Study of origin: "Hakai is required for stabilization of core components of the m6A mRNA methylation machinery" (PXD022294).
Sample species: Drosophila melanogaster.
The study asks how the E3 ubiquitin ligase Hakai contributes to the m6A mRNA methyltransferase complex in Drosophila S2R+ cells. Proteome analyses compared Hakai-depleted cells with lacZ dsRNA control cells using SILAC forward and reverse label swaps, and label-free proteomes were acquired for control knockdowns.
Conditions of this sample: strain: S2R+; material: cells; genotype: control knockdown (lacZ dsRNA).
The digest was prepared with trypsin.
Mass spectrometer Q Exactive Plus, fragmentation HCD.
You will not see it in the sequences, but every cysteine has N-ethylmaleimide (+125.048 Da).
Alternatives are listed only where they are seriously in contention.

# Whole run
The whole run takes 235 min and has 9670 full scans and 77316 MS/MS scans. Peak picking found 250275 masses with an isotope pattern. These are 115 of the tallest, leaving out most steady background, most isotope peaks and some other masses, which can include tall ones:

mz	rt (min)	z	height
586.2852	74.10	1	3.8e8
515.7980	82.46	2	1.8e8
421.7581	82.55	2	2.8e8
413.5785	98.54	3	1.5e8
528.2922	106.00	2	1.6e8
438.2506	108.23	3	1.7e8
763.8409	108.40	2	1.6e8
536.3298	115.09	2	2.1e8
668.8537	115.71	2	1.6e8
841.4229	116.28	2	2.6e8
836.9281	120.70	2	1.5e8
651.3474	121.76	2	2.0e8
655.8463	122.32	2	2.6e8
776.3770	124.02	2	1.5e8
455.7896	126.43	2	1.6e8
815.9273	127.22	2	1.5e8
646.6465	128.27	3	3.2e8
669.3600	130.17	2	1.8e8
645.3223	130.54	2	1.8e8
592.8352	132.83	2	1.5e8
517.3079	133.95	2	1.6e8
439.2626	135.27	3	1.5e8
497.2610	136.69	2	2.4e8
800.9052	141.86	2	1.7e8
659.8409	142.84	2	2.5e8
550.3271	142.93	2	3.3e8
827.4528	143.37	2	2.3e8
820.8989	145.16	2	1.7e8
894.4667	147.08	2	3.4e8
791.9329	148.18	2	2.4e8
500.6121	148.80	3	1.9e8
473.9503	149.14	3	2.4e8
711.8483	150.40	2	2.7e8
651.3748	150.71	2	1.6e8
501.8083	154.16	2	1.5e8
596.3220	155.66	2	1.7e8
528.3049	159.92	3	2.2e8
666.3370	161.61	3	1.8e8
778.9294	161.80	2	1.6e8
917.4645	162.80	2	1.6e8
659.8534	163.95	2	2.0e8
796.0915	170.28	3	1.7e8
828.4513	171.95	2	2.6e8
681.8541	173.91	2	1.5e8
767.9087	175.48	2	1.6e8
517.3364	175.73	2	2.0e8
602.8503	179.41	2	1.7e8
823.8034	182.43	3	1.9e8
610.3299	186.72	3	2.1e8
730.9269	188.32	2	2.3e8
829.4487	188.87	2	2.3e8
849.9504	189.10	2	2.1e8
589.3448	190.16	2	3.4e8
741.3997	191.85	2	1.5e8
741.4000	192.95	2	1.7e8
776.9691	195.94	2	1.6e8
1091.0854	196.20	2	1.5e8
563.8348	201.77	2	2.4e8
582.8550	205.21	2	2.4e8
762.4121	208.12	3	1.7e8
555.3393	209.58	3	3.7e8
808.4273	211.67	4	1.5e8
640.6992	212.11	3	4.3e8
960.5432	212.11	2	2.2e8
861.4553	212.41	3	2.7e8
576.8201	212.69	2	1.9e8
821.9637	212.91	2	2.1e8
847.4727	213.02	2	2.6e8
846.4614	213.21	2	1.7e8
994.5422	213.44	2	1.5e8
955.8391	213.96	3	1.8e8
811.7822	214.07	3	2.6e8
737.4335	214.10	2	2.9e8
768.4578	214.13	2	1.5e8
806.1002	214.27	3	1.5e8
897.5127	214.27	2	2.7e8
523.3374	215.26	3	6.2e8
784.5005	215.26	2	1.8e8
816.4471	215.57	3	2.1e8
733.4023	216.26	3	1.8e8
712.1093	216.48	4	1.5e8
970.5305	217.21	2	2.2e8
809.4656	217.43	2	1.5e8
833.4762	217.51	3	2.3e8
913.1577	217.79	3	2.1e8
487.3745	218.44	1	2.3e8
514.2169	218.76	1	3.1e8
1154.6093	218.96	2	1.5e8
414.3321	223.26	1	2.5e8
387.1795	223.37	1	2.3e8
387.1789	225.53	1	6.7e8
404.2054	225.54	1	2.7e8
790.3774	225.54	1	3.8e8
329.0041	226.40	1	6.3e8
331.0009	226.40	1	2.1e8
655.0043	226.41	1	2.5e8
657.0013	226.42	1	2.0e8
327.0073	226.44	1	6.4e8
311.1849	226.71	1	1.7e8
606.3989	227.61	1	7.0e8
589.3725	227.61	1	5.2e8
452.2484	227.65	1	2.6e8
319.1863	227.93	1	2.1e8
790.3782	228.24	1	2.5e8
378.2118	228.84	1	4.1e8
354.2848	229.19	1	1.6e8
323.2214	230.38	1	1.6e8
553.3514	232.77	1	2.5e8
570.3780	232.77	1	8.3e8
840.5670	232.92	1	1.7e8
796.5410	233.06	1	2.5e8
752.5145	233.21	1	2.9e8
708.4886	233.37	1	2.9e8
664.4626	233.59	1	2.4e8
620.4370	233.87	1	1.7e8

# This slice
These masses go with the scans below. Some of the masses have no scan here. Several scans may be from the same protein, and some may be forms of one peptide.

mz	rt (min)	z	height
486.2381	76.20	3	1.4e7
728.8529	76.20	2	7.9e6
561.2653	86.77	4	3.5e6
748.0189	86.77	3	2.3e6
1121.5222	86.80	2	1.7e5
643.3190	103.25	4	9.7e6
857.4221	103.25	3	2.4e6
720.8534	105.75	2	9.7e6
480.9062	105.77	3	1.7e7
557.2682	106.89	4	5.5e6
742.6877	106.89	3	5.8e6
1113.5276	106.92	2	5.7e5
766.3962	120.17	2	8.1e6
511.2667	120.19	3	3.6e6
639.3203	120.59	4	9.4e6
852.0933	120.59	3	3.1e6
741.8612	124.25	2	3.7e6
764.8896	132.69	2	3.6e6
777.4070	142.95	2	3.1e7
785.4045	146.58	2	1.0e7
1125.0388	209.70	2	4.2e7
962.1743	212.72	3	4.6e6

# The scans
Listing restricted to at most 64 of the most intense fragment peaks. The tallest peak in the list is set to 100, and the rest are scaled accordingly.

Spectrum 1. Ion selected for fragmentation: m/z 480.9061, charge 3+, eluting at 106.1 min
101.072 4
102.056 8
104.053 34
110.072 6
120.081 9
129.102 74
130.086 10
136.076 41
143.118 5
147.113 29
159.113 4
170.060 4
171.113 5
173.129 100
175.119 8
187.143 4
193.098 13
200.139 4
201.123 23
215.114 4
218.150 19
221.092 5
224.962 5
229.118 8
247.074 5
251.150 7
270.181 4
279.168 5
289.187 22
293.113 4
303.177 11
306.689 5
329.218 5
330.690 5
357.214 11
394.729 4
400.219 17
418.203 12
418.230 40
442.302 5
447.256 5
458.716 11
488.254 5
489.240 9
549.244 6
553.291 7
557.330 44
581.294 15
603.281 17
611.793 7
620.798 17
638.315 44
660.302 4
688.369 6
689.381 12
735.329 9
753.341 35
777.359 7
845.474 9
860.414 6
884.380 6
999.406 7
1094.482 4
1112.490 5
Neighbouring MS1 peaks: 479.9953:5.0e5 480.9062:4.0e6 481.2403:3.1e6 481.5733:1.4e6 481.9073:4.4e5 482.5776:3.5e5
Candidate: SLKIDMDGYEAAK
Reliability: secure
Not ruled out: none
Assigned peaks:
mz,ion
173.129,a_2
129.102,y_1-18
557.330,b_5
638.315,y_6
136.076,imm. Y
418.230,y_4
753.341,y_7
104.053,imm. M
147.113,y_1
201.123,b_2
289.187,y_3
218.150,y_2
603.281,b_11-18^2+
620.798,y_11^2+
400.219,y_4-18
581.294,y_5
193.098,internal GY-28
357.214,internal KID
130.086,y_1-17
735.329,y_7-18
229.118,internal ID
102.056,imm. E
611.793,y_11-18^2+
999.406,y_9
884.380,y_8
688.369,b_6
860.414,b_8
279.168,b_5^2+
329.218,b_3
247.074,internal DM
1112.490,y_10
488.254,internal KIDM
442.302,b_4
221.092,internal GY
293.113,internal YE
1094.482,y_10-18
200.139,y_2-18

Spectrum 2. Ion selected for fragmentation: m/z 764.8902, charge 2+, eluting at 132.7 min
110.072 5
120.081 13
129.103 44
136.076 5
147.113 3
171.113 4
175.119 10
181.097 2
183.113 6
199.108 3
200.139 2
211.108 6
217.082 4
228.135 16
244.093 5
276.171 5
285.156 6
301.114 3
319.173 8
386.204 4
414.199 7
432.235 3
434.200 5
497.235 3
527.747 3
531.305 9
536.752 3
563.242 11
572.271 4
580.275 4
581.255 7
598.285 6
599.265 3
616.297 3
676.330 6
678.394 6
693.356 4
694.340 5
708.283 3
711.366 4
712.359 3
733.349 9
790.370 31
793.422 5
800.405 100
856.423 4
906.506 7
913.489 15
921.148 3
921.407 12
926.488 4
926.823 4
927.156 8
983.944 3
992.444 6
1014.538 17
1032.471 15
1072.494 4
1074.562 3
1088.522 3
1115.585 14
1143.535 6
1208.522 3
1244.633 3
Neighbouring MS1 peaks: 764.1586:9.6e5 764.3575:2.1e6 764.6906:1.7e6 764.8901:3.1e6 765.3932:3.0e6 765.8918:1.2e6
Candidate: LGNQ(+0.98)TTIPGDVAWR
Reliability: secure
Not ruled out: none
Assigned peaks:
mz,ion
800.405,y_7
1014.538,y_9
913.489,y_8
1115.585,y_10
175.119,y_1
531.305,y_4
414.199,b_4
598.285,b_6-18
285.156,b_3
711.366,b_7-18
386.204,a_4
171.113,b_2
497.235,b_5-18
712.359,b_7-17
432.235,y_3
301.114,internal GNQ(+0.98)
1244.633,y_11
599.265,b_6-17
616.297,b_6

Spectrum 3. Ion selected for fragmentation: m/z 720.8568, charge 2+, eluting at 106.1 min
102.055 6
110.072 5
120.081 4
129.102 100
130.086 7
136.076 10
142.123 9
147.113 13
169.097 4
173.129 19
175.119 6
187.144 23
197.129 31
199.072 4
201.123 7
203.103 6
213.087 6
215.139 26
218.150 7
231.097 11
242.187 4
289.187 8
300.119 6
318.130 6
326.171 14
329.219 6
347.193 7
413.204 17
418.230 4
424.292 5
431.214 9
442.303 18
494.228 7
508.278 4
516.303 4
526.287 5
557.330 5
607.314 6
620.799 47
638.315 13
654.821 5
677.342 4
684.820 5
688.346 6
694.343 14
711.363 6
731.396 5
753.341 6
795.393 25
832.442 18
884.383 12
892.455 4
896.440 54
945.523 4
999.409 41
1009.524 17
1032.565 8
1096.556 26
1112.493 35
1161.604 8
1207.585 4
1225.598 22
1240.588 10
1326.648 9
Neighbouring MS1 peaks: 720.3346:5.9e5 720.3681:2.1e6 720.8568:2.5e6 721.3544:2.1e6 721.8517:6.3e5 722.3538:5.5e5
Same neutral mass as scan 1, at another charge and at about the same time. Shared peaks include scan 1's y_3, y_4, y_6, y_7, y_8, y_9, y_10 and y_11^2+.
Candidate: SLKIDMDGYEAAK
Reliability: secure
Not ruled out: none
Assigned peaks:
mz,ion
129.102,y_1-18
620.799,y_11^2+
999.409,y_9
1112.493,y_10
173.129,a_2
442.303,b_4
638.315,y_6
147.113,y_1
884.383,y_8
136.076,imm. Y
1240.588,y_11
289.187,y_3
218.150,y_2
130.086,y_1-17
201.123,b_2
329.219,b_3
753.341,y_7
102.055,imm. E
424.292,b_4-18
557.330,b_5
418.230,y_4
677.342,y_12^2+
Probable co-eluting peptide: ITESLTTSLM(+15.99)AEK/2 at m/z 720.37, with b_2 215.139, y_3 347.193, b_4 431.214, y_4 494.228, y_5 607.314, y_6 694.343, y_7 795.393, y_8 896.440, y_9 1009.524, y_10 1096.556, y_11 1225.598, y_12 1326.648

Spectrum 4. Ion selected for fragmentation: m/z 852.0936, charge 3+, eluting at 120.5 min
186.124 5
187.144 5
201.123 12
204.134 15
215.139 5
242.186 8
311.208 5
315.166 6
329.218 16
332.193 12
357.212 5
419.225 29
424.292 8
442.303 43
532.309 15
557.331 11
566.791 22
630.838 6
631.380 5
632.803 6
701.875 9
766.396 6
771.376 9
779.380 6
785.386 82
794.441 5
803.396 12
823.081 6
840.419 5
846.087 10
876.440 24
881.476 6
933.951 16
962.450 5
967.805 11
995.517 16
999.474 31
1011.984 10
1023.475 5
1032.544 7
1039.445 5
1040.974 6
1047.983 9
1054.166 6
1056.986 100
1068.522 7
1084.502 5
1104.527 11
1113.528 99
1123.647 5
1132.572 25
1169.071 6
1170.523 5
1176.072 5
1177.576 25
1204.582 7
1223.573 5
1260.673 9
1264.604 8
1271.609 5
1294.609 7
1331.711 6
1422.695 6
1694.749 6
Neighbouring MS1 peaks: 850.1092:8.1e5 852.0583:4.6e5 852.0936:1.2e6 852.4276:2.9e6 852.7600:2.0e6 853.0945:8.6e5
Relative to scan 3, the neutral mass is about 1113.56 Da heavier. The peaks in common include scan 3's b_2, b_3, b_4 and b_5. Shifted by that mass, divided by the ion's charge: scan 3's y_1 to 1260.673 (y_11 here), y_2 to 1331.711 (y_12 here), y_11^2+ to 1177.576 (y_21^2+ here).
Candidate: SLKIDMDGYEAAKHNSYVLSQGK
Reliability: secure
Not ruled out: none
Assigned peaks:
mz,ion
1056.986,y_19^2+
1113.528,y_20^2+
785.386,b_7-18
442.303,b_4
999.474,y_18^2+
419.225,y_4
1177.576,y_21^2+
1132.572,y_10
876.440,y_16^2+
566.791,y_10^2+
933.951,y_17^2+
329.218,b_3
995.517,y_9
204.134,y_2
532.309,y_5
201.123,b_2
332.193,y_3
803.396,b_7
557.331,b_5
1104.527,y_20-18^2+
846.087,prec-18^3+
1011.984,b_18^2+
1260.673,y_11
701.875,y_13^2+
771.376,b_14-18^2+
1047.983,y_19-18^2+
424.292,b_4-18
242.186,internal LK
1204.582,b_22^2+
1068.522,b_19^2+
1294.609,b_12
823.081,y_22^3+
1422.695,b_13
766.396,y_14^2+
1169.071,y_21-17^2+
315.166,y_3-17
630.838,y_11^2+
1331.711,y_12
881.476,y_8
357.212,internal KID
311.208,b_3-18
186.124,y_2-18
962.450,b_17^2+
1176.072,b_21^2+
1223.573,b_11
631.380,y_6
794.441,y_7
1023.475,b_9

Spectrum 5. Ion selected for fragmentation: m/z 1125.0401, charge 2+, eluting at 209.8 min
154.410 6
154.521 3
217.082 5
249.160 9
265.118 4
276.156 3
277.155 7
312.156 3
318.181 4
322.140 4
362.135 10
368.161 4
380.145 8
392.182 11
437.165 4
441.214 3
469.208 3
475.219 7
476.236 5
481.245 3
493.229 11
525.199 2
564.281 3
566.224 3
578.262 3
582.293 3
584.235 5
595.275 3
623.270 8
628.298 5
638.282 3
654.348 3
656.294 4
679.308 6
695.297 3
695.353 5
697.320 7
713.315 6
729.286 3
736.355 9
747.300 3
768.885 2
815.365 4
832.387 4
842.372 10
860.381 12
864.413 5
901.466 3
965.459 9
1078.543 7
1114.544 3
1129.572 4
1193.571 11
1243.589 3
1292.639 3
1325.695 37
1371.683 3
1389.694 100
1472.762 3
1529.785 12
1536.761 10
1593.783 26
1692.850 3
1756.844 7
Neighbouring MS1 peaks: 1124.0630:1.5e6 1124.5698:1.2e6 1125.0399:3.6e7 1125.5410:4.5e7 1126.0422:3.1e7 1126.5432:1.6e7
Candidate: LYDTYGFPVDLTQLM(+15.99)AEEK
Reliability: secure
Not ruled out: none
Assigned peaks:
mz,ion
1389.694,y_12
1325.695,y_12-64
1593.783,y_14
860.381,b_7
1529.785,y_14-64
1193.571,y_10
392.182,b_3
493.229,b_4
1536.761,y_13
842.372,b_7-18
362.135,internal YDT-18
249.160,a_2
736.355,y_6
965.459,y_8
380.145,internal YDT
623.270,y_5
277.155,b_2
475.219,b_4-18
1078.543,y_9
1756.844,y_15
713.315,b_6
695.353,y_12^2+
476.236,y_4
864.413,y_7
217.082,internal DT
628.298,a_5
322.140,internal TYG
1129.572,y_10-64
832.387,a_7
368.161,internal YGF
265.118,internal TY
656.294,b_5
437.165,internal DTYG
1472.762,y_13-64
469.208,internal TYGF
1292.639,y_11
276.156,y_2
1371.683,y_12-18
901.466,y_8-64
695.297,b_6-18
1692.850,y_15-64
638.282,b_5-18
654.348,internal PVDLTQ
312.156,internal PVD
768.885,y_13^2+

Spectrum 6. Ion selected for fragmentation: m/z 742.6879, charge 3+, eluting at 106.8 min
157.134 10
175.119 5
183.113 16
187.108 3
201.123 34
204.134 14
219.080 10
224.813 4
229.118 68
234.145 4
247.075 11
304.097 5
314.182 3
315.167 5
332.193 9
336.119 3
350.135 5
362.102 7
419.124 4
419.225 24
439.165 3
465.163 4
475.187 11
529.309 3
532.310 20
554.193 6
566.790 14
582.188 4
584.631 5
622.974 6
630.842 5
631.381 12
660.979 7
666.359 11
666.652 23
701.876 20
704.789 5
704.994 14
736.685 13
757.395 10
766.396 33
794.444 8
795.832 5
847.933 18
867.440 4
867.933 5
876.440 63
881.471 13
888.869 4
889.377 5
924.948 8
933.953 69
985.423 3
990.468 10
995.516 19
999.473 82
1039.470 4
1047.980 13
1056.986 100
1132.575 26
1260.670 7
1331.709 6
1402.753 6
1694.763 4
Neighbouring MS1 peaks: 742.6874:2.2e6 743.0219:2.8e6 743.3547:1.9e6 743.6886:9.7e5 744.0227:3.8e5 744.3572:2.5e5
Against scan 4, this peptide measures about 328.22 Da lighter. Recurring here: that scan's y_11^2+, y_12, y_13^2+, y_14^2+, y_16^2+, y_17^2+, y_18^2+ and y_19^2+. Moved by the same mass: scan 4's b_5 to 229.118 (b_2 here), b_7 to 475.187 (b_4 here).
Candidate: IDMDGYEAAKHNSYVLSQGK
Reliability: secure
Not ruled out: none
Assigned peaks:
mz,ion
1056.986,y_19^2+
999.473,y_18^2+
933.953,y_17^2+
229.118,b_2
876.440,y_16^2+
201.123,a_2
766.396,y_14^2+
1132.575,y_10
419.225,y_4
666.652,y_18^3+
701.876,y_13^2+
532.310,y_5
995.516,y_9
847.933,y_15^2+
204.134,y_2
704.994,y_19^3+
566.790,y_10^2+
736.685,prec-18^3+
1047.980,y_19-18^2+
881.471,y_8
631.381,y_6
475.187,b_4
666.359,y_12^2+
247.075,internal DM
757.395,y_14-18^2+
990.468,y_18-18^2+
219.080,internal DM-28
332.193,y_3
924.948,y_17-18^2+
794.444,y_7
362.102,internal DMD
1260.670,y_11
622.974,y_17^3+
1402.753,y_13
1331.709,y_12
867.933,y_16-17^2+
304.097,internal MDG
350.135,internal GYE
630.842,y_11^2+
315.167,y_3-17
419.124,internal DMDG
867.440,y_16-18^2+
465.163,internal DGYE
1694.763,b_15
187.108,y_2-17
314.182,y_3-18
336.119,internal DGY

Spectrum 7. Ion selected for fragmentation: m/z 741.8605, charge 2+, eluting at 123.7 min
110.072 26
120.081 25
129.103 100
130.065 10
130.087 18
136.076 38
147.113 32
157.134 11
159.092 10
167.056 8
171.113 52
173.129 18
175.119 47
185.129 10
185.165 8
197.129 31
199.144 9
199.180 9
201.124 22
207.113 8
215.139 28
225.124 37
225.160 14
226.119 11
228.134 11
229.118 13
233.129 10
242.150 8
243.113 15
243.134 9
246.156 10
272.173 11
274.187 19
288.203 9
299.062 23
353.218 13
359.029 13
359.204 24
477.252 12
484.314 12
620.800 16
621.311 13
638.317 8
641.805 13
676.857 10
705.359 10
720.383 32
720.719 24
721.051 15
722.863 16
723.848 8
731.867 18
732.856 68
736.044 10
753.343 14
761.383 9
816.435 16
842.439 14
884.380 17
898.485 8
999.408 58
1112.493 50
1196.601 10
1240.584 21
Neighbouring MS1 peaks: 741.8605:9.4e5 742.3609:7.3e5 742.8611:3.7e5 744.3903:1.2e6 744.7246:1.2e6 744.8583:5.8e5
Relative to scan 3, the neutral mass is about 42.01 Da heavier. The peaks in common include scan 3's y_1, y_6, y_7, y_8, y_9, y_10, y_11 and y_11^2+. Moved by the same mass: scan 3's b_2 to 243.134, b_4 to 484.314.
Candidate: (+42.01)-SLKIDMDGYEAAK
Reliability: probable
Not ruled out: none
Assigned peaks:
mz,ion
129.103,y_1-18
732.856,prec-18^2+
999.408,y_9
1112.493,y_10
136.076,imm. Y
225.124,b_2-18
147.113,y_1
215.139,a_2
201.124,y_2-17
1240.584,y_11
130.087,y_1-17
884.380,y_8
620.800,y_11^2+
753.343,y_7
353.218,b_3-18
484.314,b_4
243.134,b_2
638.317,y_6

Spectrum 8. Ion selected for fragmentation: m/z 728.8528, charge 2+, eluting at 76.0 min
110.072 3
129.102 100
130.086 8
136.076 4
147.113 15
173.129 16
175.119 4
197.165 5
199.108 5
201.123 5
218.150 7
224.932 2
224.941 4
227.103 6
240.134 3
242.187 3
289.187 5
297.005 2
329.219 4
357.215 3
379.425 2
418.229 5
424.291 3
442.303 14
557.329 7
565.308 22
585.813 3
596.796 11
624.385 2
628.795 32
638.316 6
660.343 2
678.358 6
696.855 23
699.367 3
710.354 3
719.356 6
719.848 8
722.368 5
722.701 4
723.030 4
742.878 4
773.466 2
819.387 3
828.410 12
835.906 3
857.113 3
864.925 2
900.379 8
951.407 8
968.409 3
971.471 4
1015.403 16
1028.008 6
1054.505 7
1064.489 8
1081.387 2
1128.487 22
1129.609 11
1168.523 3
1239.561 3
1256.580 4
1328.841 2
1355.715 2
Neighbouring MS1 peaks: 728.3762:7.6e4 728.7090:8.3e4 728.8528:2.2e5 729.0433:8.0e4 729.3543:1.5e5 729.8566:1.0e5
Compared with scan 3, this peptide measures about 15.99 Da heavier. Shared peaks include that scan's b_3, b_4, b_5, y_1, y_2, y_3, y_4 and y_6. Moved by the same mass, divided by the ion's charge: scan 3's y_8 to 900.379, y_9 to 1015.403, y_10 to 1128.487, y_11 to 1256.580, y_11^2+ to 628.795.
Candidate: SLKIDM(+15.99)DGYEAAK
Reliability: secure
Not ruled out: none
Assigned peaks:
mz,ion
129.102,y_1-18
628.795,y_11^2+
696.855,prec-64^2+
1128.487,y_10
173.129,a_2
1015.403,y_9
147.113,y_1
442.303,b_4
596.796,y_11-64^2+
951.407,y_9-64
130.086,y_1-17
900.379,y_8
1064.489,y_10-64
719.848,prec-18^2+
218.150,y_2
557.329,b_5
638.316,y_6
289.187,y_3
418.229,y_4
201.123,b_2
136.076,imm. Y
1256.580,y_11
329.219,b_3
357.215,internal KID
819.387,b_7
424.291,b_4-18
1239.561,b_11
1168.523,b_10

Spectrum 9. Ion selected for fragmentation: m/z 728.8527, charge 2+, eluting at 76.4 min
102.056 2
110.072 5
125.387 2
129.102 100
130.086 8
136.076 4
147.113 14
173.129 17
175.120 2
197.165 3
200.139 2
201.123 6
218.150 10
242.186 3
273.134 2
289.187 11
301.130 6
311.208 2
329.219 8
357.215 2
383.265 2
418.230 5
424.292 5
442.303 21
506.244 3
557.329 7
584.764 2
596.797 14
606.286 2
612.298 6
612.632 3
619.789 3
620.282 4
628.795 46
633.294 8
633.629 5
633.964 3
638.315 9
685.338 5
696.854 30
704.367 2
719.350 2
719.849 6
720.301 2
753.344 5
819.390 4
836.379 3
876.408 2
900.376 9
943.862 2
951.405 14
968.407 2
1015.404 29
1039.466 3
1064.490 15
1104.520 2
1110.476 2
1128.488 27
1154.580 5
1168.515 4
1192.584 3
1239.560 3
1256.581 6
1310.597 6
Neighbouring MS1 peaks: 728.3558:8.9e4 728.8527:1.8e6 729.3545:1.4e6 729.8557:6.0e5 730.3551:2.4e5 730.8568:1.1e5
The same precursor as scan 8 and at about the same time. Shared peaks include that scan's y_3, y_4, y_6, y_8, y_9, y_10, y_11 and y_11^2+.
Candidate: SLKIDM(+15.99)DGYEAAK
Reliability: secure
Not ruled out: none
Assigned peaks:
mz,ion
129.102,y_1-18
628.795,y_11^2+
696.854,prec-64^2+
1015.404,y_9
1128.488,y_10
442.303,b_4
173.129,a_2
1064.490,y_10-64
147.113,y_1
951.405,y_9-64
596.797,y_11-64^2+
289.187,y_3
218.150,y_2
638.315,y_6
900.376,y_8
329.219,b_3
130.086,y_1-17
557.329,b_5
201.123,b_2
1310.597,b_12
1256.581,y_11
719.849,prec-18^2+
418.230,y_4
685.338,y_12^2+
424.292,b_4-18
753.344,y_7
136.076,imm. Y
1168.515,b_10
819.390,b_7
620.282,b_11^2+
1239.560,b_11
619.789,y_11-18^2+
1192.584,y_11-64
836.379,y_8-64
242.186,internal LK
1110.476,y_10-18
584.764,b_10^2+
102.056,imm. E
311.208,b_3-18
704.367,b_6
357.215,internal KID
1104.520,b_10-64
200.139,y_2-18
876.408,b_8

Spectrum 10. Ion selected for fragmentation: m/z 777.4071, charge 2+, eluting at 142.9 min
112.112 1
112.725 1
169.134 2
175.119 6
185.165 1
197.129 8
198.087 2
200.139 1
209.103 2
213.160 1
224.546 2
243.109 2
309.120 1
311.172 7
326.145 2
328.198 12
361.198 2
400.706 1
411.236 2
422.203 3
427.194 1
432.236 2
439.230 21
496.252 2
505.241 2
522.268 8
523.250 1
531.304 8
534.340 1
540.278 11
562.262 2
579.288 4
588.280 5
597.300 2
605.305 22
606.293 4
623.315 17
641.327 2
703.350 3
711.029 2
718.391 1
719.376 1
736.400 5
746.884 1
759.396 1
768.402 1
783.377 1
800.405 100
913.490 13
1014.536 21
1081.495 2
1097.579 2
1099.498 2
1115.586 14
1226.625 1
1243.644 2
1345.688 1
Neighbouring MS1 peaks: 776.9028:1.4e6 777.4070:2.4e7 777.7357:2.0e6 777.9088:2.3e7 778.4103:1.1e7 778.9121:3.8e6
Against scan 2, this peptide measures about 25.03 Da heavier. Shared peaks include that scan's y_1, y_3, y_4, y_7, y_8, y_9 and y_10. Shifted by that mass: that scan's b_4 to 439.230, b_6 to 641.327.
Candidate: (+26.02)-LGNQTTIPGDVAWR
Reliability: probable
Not ruled out: none
Assigned peaks:
mz,ion
800.405,y_7
1014.536,y_9
439.230,b_4
623.315,b_6-18
1115.586,y_10
913.490,y_8
540.278,b_5
522.268,b_5-18
531.304,y_4
197.129,b_2
311.172,b_3
175.119,y_1
736.400,b_7-18
422.203,b_4-17
703.350,y_6
243.109,internal NQ
361.198,y_2
432.236,y_3
1243.644,y_11
411.236,a_4
1097.579,y_10-18
169.134,a_2
641.327,b_6
400.706,y_7^2+
112.112,a_1
783.377,y_7-17
768.402,prec-18^2+
1226.625,y_11-17
523.250,b_5-17

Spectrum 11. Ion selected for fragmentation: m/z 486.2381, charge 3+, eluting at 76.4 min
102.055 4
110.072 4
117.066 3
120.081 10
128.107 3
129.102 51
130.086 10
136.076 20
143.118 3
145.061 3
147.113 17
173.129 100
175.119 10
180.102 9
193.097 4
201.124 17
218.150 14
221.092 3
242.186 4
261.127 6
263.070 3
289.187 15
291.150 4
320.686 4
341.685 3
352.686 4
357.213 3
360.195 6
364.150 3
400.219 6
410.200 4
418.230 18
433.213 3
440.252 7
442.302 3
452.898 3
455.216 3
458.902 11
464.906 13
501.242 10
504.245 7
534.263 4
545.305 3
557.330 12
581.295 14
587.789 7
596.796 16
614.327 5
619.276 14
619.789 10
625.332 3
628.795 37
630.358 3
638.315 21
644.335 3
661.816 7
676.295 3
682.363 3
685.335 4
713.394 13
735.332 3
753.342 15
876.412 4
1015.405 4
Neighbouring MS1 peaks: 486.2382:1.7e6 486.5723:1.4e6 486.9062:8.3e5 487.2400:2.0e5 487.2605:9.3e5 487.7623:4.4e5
The same neutral mass as scan 8, in a different charge state and at about the same time. The peaks in common include that scan's b_5, y_1, y_2, y_3, y_4, y_6, y_9 and y_11^2+.
Candidate: SLKIDM(+15.99)DGYEAAK
Reliability: secure
Not ruled out: none
Assigned peaks:
mz,ion
173.129,a_2
129.102,y_1-18
628.795,y_11^2+
638.315,y_6
136.076,imm. Y
418.230,y_4
147.113,y_1
201.124,b_2
596.796,y_11-64^2+
289.187,y_3
753.342,y_7
581.295,y_5
218.150,y_2
464.906,prec-64^3+
557.330,b_5
130.086,y_1-17
619.789,y_11-18^2+
504.245,internal KIDM(+15.99)
400.219,y_4-18
193.097,internal GY-28
352.686,b_6^2+
291.150,y_5^2+
1015.405,y_9
410.200,b_7^2+
685.335,y_12^2+
102.055,imm. E
242.186,internal LK
876.412,b_8
357.213,internal KID
364.150,internal YEA
221.092,internal GY
263.070,internal DM(+15.99)
442.302,b_4
735.332,y_7-18

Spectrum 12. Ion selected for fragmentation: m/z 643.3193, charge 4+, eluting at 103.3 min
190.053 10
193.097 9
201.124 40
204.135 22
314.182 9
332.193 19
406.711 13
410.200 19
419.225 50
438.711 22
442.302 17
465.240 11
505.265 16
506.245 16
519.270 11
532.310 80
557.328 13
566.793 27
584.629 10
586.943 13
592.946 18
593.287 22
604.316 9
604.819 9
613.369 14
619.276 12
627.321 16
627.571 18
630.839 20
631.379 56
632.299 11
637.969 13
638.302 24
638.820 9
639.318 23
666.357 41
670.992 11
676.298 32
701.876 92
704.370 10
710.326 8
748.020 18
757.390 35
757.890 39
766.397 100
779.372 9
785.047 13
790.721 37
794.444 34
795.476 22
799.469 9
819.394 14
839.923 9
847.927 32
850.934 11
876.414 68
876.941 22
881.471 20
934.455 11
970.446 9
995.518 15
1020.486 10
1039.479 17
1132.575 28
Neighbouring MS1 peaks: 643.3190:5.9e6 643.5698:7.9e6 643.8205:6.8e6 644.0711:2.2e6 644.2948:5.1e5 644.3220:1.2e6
Compared with scan 4, this peptide measures about 15.99 Da heavier. Shared peaks include scan 4's y_7, y_8, y_9, y_10, y_10^2+, y_11^2+, y_13^2+ and y_14^2+. Moved by the same mass, divided by the ion's charge: that scan's b_7 to 819.394, b_9 to 1039.479, b_17^2+ to 970.446.
Candidate: SLKIDM(+15.99)DGYEAAKHNSYVLSQGK
Reliability: secure
Not ruled out: none
Assigned peaks:
mz,ion
766.397,y_14^2+
701.876,y_13^2+
532.310,y_5
876.414,b_8
631.379,y_6
419.225,y_4
666.357,y_12^2+
201.124,b_2
757.890,y_14-17^2+
790.721,y_21^3+
757.390,y_14-18^2+
794.444,y_7
847.927,y_15^2+
1132.575,y_10
566.793,y_10^2+
438.711,b_8^2+
593.287,y_21^4+
204.135,y_2
630.839,y_11^2+
881.471,y_8
332.193,y_3
410.200,b_7^2+
592.946,b_16^3+
627.571,prec-64^4+ isotope
748.020,y_20^3+
1039.479,b_9
442.302,b_4
627.321,prec-64^4+
995.518,y_9
819.394,b_7
613.369,y_6-18
557.328,b_5
584.629,y_16^3+
704.370,b_6
779.372,b_14-18^2+
638.820,prec-18^4+
970.446,b_17^2+
314.182,y_3-18
710.326,y_19^3+

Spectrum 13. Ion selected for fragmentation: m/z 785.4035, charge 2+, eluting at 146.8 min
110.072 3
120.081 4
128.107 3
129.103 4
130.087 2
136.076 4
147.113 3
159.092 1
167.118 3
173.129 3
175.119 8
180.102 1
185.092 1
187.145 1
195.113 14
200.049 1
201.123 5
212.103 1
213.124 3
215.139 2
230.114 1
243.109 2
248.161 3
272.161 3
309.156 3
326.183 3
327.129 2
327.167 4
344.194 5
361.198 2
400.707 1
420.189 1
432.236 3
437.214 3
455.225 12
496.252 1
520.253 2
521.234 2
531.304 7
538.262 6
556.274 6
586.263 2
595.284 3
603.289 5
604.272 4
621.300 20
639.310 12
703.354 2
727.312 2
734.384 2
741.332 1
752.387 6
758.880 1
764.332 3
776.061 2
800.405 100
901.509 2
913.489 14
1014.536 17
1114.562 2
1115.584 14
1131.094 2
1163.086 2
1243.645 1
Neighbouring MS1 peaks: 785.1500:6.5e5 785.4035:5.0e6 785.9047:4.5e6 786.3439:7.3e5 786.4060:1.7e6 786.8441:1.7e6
Compared with scan 10, the neutral mass is about 15.99 Da heavier. Recurring here: scan 10's y_4, y_6, y_7, y_7^2+, y_8, y_9, y_10 and y_11. Shifted by that mass: that scan's b_2 to 213.124, b_3 to 327.167, b_4 to 455.225, b_5 to 556.274.
Candidate: (+42.01)-LGNQTTIPGDVAWR
Reliability: favoured
Not ruled out: none
Assigned peaks:
mz,ion
800.405,y_7
1014.536,y_9
195.113,b_2-18
1115.584,y_10
913.489,y_8
639.310,b_6-18
455.225,b_4
175.119,y_1
531.304,y_4
556.274,b_5
752.387,b_7-18
538.262,b_5-18
327.167,b_3
437.214,b_4-18
309.156,b_3-18
213.124,b_2
128.107,a_1
432.236,y_3
703.354,y_6
215.139,internal TI
243.109,internal NQ
361.198,y_2
1243.645,y_11
212.103,internal QT-18
230.114,internal QT
187.145,internal TI-28
159.092,imm. W
400.707,y_7^2+

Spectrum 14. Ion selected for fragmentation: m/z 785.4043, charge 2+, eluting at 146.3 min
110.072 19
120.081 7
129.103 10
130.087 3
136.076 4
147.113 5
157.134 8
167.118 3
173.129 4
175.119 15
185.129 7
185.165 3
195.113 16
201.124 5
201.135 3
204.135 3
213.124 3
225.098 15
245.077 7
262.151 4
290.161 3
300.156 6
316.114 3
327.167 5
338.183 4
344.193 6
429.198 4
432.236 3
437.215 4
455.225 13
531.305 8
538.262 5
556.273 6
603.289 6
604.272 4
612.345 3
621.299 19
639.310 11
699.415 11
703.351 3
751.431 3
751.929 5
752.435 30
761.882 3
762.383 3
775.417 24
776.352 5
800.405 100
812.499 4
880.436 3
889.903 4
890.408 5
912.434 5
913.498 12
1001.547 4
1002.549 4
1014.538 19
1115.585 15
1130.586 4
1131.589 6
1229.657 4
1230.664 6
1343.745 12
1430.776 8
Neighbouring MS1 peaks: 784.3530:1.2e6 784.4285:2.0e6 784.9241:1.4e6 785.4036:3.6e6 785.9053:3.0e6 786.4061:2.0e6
Relative to scan 10, this peptide measures about 15.99 Da heavier. The peaks in common include that scan's y_1, y_3, y_4, y_6, y_7, y_8, y_9 and y_10. Moved by the same mass: that scan's b_2 to 213.124, b_3 to 327.167, b_4 to 455.225, b_5 to 556.273.
Candidate: (+42.01)-LGNQTTIPGDVAWR
Reliability: probable
Not ruled out: none
Assigned peaks:
mz,ion
800.405,y_7
1014.538,y_9
195.113,b_2-18
1115.585,y_10
175.119,y_1
455.225,b_4
913.498,y_8
639.310,b_6-18
531.305,y_4
185.129,a_2
556.273,b_5
327.167,b_3
538.262,b_5-18
437.215,b_4-18
432.236,y_3
213.124,b_2
703.351,y_6

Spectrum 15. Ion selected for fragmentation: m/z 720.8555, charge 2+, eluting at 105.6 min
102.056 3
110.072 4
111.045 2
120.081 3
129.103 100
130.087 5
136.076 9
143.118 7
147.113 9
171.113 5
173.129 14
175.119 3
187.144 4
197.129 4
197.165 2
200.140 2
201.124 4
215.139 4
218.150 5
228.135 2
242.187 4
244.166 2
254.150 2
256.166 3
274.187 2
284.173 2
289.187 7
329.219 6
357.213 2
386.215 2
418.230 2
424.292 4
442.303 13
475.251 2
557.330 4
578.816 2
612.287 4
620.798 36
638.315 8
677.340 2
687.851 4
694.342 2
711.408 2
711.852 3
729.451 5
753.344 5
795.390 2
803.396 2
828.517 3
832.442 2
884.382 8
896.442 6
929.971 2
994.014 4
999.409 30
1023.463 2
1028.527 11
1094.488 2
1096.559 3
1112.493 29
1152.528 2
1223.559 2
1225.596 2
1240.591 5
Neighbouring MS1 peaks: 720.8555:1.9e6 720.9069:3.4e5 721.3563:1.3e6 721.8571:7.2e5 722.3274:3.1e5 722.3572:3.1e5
Same neutral mass as scan 1, at another charge and at about the same time. Shared peaks include that scan's y_3, y_4, y_6, y_7, y_8, y_9, y_10 and y_11^2+.
Candidate: SLKIDMDGYEAAK
Reliability: secure
Not ruled out: none
Assigned peaks:
mz,ion
129.103,y_1-18
620.798,y_11^2+
999.409,y_9
1112.493,y_10
173.129,a_2
442.303,b_4
136.076,imm. Y
147.113,y_1
638.315,y_6
884.382,y_8
289.187,y_3
329.219,b_3
1240.591,y_11
130.087,y_1-17
218.150,y_2
753.344,y_7
242.187,internal LK
201.124,b_2
557.330,b_5
424.292,b_4-18
612.287,b_11^2+
711.852,prec-18^2+
102.056,imm. E
200.140,y_2-18
803.396,b_7
1223.559,b_11
418.230,y_4
357.213,internal KID
1152.528,b_10
1094.488,y_10-18
677.340,y_12^2+
Probable co-eluting peptide: ITESLTTSLM(+15.99)AEK/2 at m/z 720.37, with b_2 215.139, y_6 694.342, y_7 795.390, y_8 896.442, y_10 1096.559, y_11 1225.596

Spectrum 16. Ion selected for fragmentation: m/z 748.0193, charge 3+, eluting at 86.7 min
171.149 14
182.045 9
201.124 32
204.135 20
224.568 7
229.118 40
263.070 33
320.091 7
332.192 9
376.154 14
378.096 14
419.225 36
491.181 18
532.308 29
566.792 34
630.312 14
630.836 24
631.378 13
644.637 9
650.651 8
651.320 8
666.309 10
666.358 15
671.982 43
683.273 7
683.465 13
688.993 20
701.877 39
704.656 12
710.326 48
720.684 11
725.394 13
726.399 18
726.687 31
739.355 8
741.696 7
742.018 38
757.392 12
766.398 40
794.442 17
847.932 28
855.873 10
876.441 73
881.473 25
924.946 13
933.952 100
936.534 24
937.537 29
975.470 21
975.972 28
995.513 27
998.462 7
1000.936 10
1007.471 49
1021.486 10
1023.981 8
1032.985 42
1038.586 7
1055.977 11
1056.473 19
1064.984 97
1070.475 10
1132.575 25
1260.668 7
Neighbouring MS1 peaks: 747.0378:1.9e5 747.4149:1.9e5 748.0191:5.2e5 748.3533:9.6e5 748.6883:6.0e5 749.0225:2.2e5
Against scan 6, this peptide measures about 15.99 Da heavier. Recurring here: scan 6's y_11, y_11^2+, y_12^2+, y_13^2+, y_14^2+, y_15^2+, y_16^2+ and y_17^2+. Shifted by that mass, divided by the ion's charge: that scan's b_4 to 491.181, y_18^2+ to 1007.471, y_18^3+ to 671.982, y_19^2+ to 1064.984, y_19^3+ to 710.326.
Candidate: IDM(+15.99)DGYEAAKHNSYVLSQGK
Reliability: secure
Not ruled out: none
Assigned peaks:
mz,ion
933.952,y_17^2+
1064.984,y_19^2+
876.441,y_16^2+
1007.471,y_18^2+
710.326,y_19^3+
671.982,y_18^3+
1032.985,y_19-64^2+
229.118,b_2
766.398,y_14^2+
701.877,y_13^2+
742.018,prec-18^3+
419.225,y_4
566.792,y_10^2+
263.070,internal DM(+15.99)
201.124,a_2
726.687,prec-64^3+
532.308,y_5
847.932,y_15^2+
975.972,y_18-64^2+ isotope
995.513,y_9
881.473,y_8
1132.575,y_10
630.836,y_11^2+
975.470,y_18-64^2+
204.135,y_2
1056.473,y_19-17^2+
491.181,b_4
794.442,y_7
666.358,y_12^2+
378.096,internal DM(+15.99)D
376.154,b_3
631.378,y_6
924.946,y_17-18^2+
757.392,y_14-18^2+
1055.977,y_19-18^2+
855.873,b_15^2+
332.192,y_3
998.462,y_18-18^2+
320.091,internal M(+15.99)DG
1260.668,y_11

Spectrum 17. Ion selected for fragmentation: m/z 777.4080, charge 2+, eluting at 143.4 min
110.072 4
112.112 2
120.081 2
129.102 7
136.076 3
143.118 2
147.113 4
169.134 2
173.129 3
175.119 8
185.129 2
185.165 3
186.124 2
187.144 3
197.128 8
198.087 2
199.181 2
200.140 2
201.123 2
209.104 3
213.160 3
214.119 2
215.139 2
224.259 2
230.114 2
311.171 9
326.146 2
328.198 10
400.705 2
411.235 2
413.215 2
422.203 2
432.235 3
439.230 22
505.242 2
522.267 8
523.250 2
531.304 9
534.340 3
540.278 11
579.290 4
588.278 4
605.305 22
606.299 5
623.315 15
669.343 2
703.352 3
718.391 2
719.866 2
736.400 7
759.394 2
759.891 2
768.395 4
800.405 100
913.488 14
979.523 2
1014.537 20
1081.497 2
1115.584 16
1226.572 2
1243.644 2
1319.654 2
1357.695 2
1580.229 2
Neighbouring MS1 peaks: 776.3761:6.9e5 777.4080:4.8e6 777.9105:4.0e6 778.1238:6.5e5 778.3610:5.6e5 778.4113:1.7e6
Same precursor as scan 10 and at about the same time. The peaks in common include that scan's y_4, y_6, y_7, y_7^2+, y_8, y_9, y_10 and y_11.
Candidate: (+26.02)-LGNQTTIPGDVAWR
Reliability: probable
Not ruled out: none
Assigned peaks:
mz,ion
800.405,y_7
439.230,b_4
1014.537,y_9
1115.584,y_10
623.315,b_6-18
913.488,y_8
540.278,b_5
531.304,y_4
311.171,b_3
197.128,b_2
175.119,y_1
522.267,b_5-18
736.400,b_7-18
768.395,prec-18^2+
432.235,y_3
187.144,internal TI-28
703.352,y_6
523.250,b_5-17
411.235,a_4
1243.644,y_11
422.203,b_4-17
1357.695,y_12
169.134,a_2
400.705,y_7^2+
215.139,internal TI
112.112,a_1
230.114,internal QT

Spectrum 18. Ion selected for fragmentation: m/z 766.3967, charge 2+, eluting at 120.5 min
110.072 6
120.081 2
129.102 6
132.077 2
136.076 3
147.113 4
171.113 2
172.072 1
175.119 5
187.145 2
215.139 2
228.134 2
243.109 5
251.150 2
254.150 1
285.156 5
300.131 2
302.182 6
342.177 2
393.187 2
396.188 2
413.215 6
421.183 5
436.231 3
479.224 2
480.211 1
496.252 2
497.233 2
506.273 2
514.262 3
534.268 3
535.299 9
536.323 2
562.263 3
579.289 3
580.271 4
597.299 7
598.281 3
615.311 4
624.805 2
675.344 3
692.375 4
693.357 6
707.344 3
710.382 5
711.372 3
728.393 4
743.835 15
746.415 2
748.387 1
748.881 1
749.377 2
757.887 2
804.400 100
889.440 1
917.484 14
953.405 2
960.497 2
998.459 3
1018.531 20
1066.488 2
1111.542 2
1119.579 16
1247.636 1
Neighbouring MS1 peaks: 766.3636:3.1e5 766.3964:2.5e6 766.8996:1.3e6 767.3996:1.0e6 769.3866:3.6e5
Against scan 2, this peptide measures about 3.01 Da heavier. Shared peaks include scan 2's b_2, b_3 and y_1. Shifted by that mass: that scan's y_11 to 1247.636.
Candidate: LGNQTTIPGDVAW(+3.99)R
Reliability: probable
Not ruled out: none
Assigned peaks:
mz,ion
804.400,y_7
1018.531,y_9
1119.579,y_10
917.484,y_8
535.299,y_4
597.299,b_6-18
413.215,b_4
710.382,b_7-18
175.119,y_1
285.156,b_3
243.109,internal NQ
615.311,b_6
728.393,b_7
436.231,y_3
711.372,b_7-17
707.344,y_6
514.262,b_5
598.281,b_6-17
171.113,b_2
300.131,internal GNQ
497.233,b_5-17
757.887,prec-17^2+
496.252,b_5-18
215.139,internal TI
396.188,b_4-17
187.145,internal TI-28
1247.636,y_11
172.072,internal GN

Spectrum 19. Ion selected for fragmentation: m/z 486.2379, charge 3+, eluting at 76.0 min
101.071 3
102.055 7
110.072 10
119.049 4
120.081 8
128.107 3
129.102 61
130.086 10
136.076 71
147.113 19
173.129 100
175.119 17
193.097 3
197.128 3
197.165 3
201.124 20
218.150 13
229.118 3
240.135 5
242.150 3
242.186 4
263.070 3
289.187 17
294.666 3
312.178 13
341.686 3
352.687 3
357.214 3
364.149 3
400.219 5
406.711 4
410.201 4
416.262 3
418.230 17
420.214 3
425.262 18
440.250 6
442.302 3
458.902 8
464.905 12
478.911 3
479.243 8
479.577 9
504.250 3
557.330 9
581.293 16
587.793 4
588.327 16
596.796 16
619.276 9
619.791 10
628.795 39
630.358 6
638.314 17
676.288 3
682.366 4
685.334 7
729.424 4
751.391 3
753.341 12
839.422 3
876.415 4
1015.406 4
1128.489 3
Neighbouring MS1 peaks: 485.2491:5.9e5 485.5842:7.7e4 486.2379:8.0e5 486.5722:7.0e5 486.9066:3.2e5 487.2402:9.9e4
The same precursor as scan 11 and at about the same time. The peaks in common include scan 11's y_3, y_4, y_5, y_6, y_7, y_9, y_11^2+ and y_12^2+.
Candidate: SLKIDM(+15.99)DGYEAAK
Reliability: secure
Not ruled out: none
Assigned peaks:
mz,ion
173.129,a_2
136.076,imm. Y
129.102,y_1-18
628.795,y_11^2+
201.124,b_2
147.113,y_1
418.230,y_4
289.187,y_3
638.314,y_6
596.796,y_11-64^2+
581.293,y_5
218.150,y_2
753.341,y_7
464.905,prec-64^3+
130.086,y_1-17
619.791,y_11-18^2+
557.330,b_5
685.334,y_12^2+
102.055,imm. E
400.219,y_4-18
242.186,internal LK
410.201,b_7^2+
876.415,b_8
1015.406,y_9
504.250,internal KIDM(+15.99)
442.302,b_4
364.149,internal YEA
352.687,b_6^2+
1128.489,y_10
357.214,internal KID
229.118,internal ID
263.070,internal DM(+15.99)

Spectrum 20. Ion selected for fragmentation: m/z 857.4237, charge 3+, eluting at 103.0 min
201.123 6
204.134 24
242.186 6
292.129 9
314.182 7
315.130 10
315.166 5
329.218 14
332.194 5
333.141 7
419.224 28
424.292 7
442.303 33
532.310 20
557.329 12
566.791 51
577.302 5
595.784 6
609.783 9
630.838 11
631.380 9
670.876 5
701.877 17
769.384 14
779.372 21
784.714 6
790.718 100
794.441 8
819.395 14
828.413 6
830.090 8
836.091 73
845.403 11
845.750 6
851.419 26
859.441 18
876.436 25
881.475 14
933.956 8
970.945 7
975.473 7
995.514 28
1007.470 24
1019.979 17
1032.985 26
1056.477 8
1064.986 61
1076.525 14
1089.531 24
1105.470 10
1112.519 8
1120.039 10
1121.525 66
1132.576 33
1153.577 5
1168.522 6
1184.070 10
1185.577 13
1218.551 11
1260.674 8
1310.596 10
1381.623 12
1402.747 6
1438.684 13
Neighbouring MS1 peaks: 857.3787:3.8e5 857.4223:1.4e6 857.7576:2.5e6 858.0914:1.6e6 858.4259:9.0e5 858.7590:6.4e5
The same neutral mass as scan 12, in a different charge state and at about the same time. Recurring here: scan 12's y_7, y_8, y_9, y_10, y_10^2+, y_11^2+, y_13^2+ and y_21^3+.
Candidate: SLKIDM(+15.99)DGYEAAKHNSYVLSQGK
Reliability: secure
Not ruled out: none
Assigned peaks:
mz,ion
790.718,y_21^3+
836.091,prec-64^3+
1121.525,y_20^2+
1064.986,y_19^2+
566.791,y_10^2+
1132.576,y_10
442.303,b_4
419.224,y_4
995.514,y_9
851.419,prec-18^3+
1032.985,y_19-64^2+
876.436,y_16^2+
204.134,y_2
1007.470,y_18^2+
1089.531,y_20-64^2+
779.372,b_14-18^2+
532.310,y_5
701.877,y_13^2+
1019.979,b_18^2+
881.475,y_8
819.395,b_7
329.218,b_3
1076.525,b_19^2+
1185.577,y_21^2+
1438.684,b_13
557.329,b_5
845.403,b_15^2+
630.838,y_11^2+
1184.070,b_21^2+
1120.039,b_20^2+
1310.596,b_12
631.380,y_6
794.441,y_7
1056.477,y_19-17^2+
1112.519,y_20-18^2+
1260.674,y_11
933.956,y_17^2+
424.292,b_4-18
314.182,y_3-18
975.473,y_18-64^2+
242.186,internal LK
1402.747,y_13
201.123,b_2
1168.522,b_10
828.413,y_22^3+
315.166,y_3-17
332.194,y_3
1153.577,y_21-64^2+

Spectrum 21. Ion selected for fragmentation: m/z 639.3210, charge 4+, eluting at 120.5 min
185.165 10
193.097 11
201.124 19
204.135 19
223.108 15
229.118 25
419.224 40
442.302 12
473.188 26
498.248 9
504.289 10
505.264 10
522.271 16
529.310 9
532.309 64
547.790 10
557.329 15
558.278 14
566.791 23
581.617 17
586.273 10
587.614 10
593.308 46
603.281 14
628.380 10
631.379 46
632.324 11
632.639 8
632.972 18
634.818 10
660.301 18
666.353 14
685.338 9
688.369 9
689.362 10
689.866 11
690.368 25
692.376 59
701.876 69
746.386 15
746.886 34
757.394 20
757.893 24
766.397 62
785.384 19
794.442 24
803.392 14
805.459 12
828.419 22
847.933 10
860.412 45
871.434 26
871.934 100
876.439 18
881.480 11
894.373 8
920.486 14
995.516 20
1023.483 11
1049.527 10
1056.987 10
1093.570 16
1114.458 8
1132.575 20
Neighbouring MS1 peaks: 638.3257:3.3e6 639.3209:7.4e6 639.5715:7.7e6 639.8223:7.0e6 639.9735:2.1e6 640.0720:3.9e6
The same neutral mass as scan 4, in a different charge state and at about the same time. Shared peaks include that scan's y_8, y_9, y_10, y_10^2+, y_13^2+, y_14^2+, y_16^2+ and y_19^2+.
Candidate: SLKIDMDGYEAAKHNSYVLSQGK
Reliability: secure
Not ruled out: none
Assigned peaks:
mz,ion
701.876,y_13^2+
532.309,y_5
766.397,y_14^2+
631.379,y_6
860.412,b_8
419.224,y_4
794.442,y_7
757.893,y_14-18^2+ isotope
566.791,y_10^2+
1132.575,y_10
757.394,y_14-18^2+
995.516,y_9
785.384,y_21^3+
204.135,y_2
201.124,b_2
876.439,y_16^2+
557.329,b_5
666.353,y_12^2+
803.392,b_7
558.278,y_10-17^2+
603.281,b_11-18^2+
442.302,b_4
1023.483,b_9
881.480,y_8
847.933,y_15^2+
587.614,b_16^3+
634.818,prec-18^4+
1056.987,y_19^2+
688.369,b_6
Probable co-eluting peptide: LDEDIVALM(+15.99)SR/2 at m/z 639.33, with b_2 229.118, b_4 473.188, y_4 522.271, b_5 586.273, y_5 593.308, b_6 685.338, y_6 692.376, y_7 805.459, y_8 920.486, y_9 1049.527

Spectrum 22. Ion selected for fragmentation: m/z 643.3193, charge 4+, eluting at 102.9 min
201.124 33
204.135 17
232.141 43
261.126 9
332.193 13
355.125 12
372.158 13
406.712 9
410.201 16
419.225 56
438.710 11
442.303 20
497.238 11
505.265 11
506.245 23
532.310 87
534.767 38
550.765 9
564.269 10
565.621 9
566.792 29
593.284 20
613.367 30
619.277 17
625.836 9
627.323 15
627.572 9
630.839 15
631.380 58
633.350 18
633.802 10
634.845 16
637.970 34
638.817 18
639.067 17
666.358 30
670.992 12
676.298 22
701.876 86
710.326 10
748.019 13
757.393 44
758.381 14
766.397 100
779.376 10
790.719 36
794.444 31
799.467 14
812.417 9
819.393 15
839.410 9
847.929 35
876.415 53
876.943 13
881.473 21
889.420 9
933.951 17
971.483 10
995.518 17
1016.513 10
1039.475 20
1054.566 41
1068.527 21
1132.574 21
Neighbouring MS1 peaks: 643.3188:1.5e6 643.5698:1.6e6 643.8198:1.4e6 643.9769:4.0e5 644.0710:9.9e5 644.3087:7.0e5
Same precursor as scan 12 and at about the same time. Shared peaks include that scan's y_11^2+, y_12^2+, y_13^2+, y_14^2+, y_15^2+, y_19^3+, y_20^3+ and y_21^3+.
Candidate: SLKIDM(+15.99)DGYEAAKHNSYVLSQGK
Reliability: secure
Not ruled out: none
Assigned peaks:
mz,ion
766.397,y_14^2+
532.310,y_5
701.876,y_13^2+
631.380,y_6
419.225,y_4
876.415,b_8
757.393,y_14-18^2+
790.719,y_21^3+
847.929,y_15^2+
201.124,b_2
794.444,y_7
666.358,y_12^2+
613.367,y_6-18
566.792,y_10^2+
1132.574,y_10
881.473,y_8
1039.475,b_9
442.303,b_4
638.817,prec-18^4+
204.135,y_2
995.518,y_9
639.067,prec-17^4+
933.951,y_17^2+
410.201,b_7^2+
819.393,b_7
630.839,y_11^2+
627.323,prec-64^4+
332.193,y_3
748.019,y_20^3+
438.710,b_8^2+
779.376,b_14-18^2+
710.326,y_19^3+
627.572,prec-64^4+ isotope
565.621,y_15^3+
812.417,b_8-64
839.410,y_15-17^2+

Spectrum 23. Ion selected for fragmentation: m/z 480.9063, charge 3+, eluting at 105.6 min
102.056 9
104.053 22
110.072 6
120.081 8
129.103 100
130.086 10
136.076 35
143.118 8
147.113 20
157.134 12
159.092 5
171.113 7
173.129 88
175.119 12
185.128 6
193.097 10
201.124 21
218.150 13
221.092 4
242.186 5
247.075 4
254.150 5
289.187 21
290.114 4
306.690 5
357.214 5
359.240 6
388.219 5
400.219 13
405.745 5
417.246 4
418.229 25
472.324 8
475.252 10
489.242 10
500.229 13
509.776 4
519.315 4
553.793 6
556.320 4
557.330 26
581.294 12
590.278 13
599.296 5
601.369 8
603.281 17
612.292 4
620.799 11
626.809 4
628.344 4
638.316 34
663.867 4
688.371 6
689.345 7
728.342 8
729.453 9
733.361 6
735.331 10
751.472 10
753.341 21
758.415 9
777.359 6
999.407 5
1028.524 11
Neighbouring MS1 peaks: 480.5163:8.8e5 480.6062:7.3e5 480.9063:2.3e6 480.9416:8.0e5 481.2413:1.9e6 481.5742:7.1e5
The same precursor as scan 1 and at about the same time. The peaks in common include that scan's y_2, y_3, y_4, y_5, y_6, y_7, y_9 and y_11^2+.
Candidate: SLKIDMDGYEAAK
Reliability: secure
Not ruled out: none
Assigned peaks:
mz,ion
129.103,y_1-18
173.129,a_2
136.076,imm. Y
638.316,y_6
557.330,b_5
418.229,y_4
104.053,imm. M
753.341,y_7
201.124,b_2
289.187,y_3
147.113,y_1
603.281,b_11-18^2+
218.150,y_2
400.219,y_4-18
581.294,y_5
620.799,y_11^2+
130.086,y_1-17
193.097,internal GY-28
735.331,y_7-18
102.056,imm. E
688.371,b_6
357.214,internal KID
242.186,internal LK
999.407,y_9
247.075,internal DM
221.092,internal GY
Probable co-eluting peptide: LGLKPLEVDSGPSK/3 at m/z 480.61, with b_2 171.113, y_4 388.219, y_5 475.252, y_6 590.278, y_7 689.345, b_7 751.472, y_10 1028.524

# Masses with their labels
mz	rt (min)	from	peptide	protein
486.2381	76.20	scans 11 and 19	SLKIDM(+15.99)DGYEAAK	AlaRS
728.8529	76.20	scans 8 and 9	SLKIDM(+15.99)DGYEAAK	AlaRS
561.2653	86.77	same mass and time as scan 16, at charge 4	IDM(+15.99)DGYEAAKHNSYVLSQGK	AlaRS
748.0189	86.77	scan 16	IDM(+15.99)DGYEAAKHNSYVLSQGK	AlaRS
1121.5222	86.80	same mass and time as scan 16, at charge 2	IDM(+15.99)DGYEAAKHNSYVLSQGK	AlaRS
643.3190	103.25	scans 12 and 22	SLKIDM(+15.99)DGYEAAKHNSYVLSQGK	AlaRS
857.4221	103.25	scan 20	SLKIDM(+15.99)DGYEAAKHNSYVLSQGK	AlaRS
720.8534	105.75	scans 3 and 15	SLKIDMDGYEAAK	AlaRS
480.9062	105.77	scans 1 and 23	SLKIDMDGYEAAK	AlaRS
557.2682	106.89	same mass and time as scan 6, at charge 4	IDMDGYEAAKHNSYVLSQGK	AlaRS
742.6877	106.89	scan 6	IDMDGYEAAKHNSYVLSQGK	AlaRS
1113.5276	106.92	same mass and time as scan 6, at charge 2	IDMDGYEAAKHNSYVLSQGK	AlaRS
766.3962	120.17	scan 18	LGNQTTIPGDVAW(+3.99)R	AlaRS
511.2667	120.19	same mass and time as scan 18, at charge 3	LGNQTTIPGDVAW(+3.99)R	AlaRS
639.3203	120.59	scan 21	SLKIDMDGYEAAKHNSYVLSQGK	AlaRS
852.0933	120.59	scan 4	SLKIDMDGYEAAKHNSYVLSQGK	AlaRS
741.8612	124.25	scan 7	(+42.01)-SLKIDMDGYEAAK	AlaRS
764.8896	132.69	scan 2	LGNQ(+0.98)TTIPGDVAWR	AlaRS
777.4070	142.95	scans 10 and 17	(+26.02)-LGNQTTIPGDVAWR	AlaRS
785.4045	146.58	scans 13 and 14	(+42.01)-LGNQTTIPGDVAWR	AlaRS
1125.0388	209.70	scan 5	LYDTYGFPVDLTQLM(+15.99)AEEK	AlaRS
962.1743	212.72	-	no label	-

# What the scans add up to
- Scans 1, 2, 3, 4, 5, 6, 7, 8, 9, 10, 11, 12, 14, 15, 16, 17, 18, 19, 20, 21, 22 and 23: 5 peptides of Alanine--tRNA ligase, cytoplasmic (AlaRS, Q9VLM8). These scans cover residues 399-454 of its 966 residues. Scan 13 may belong here too.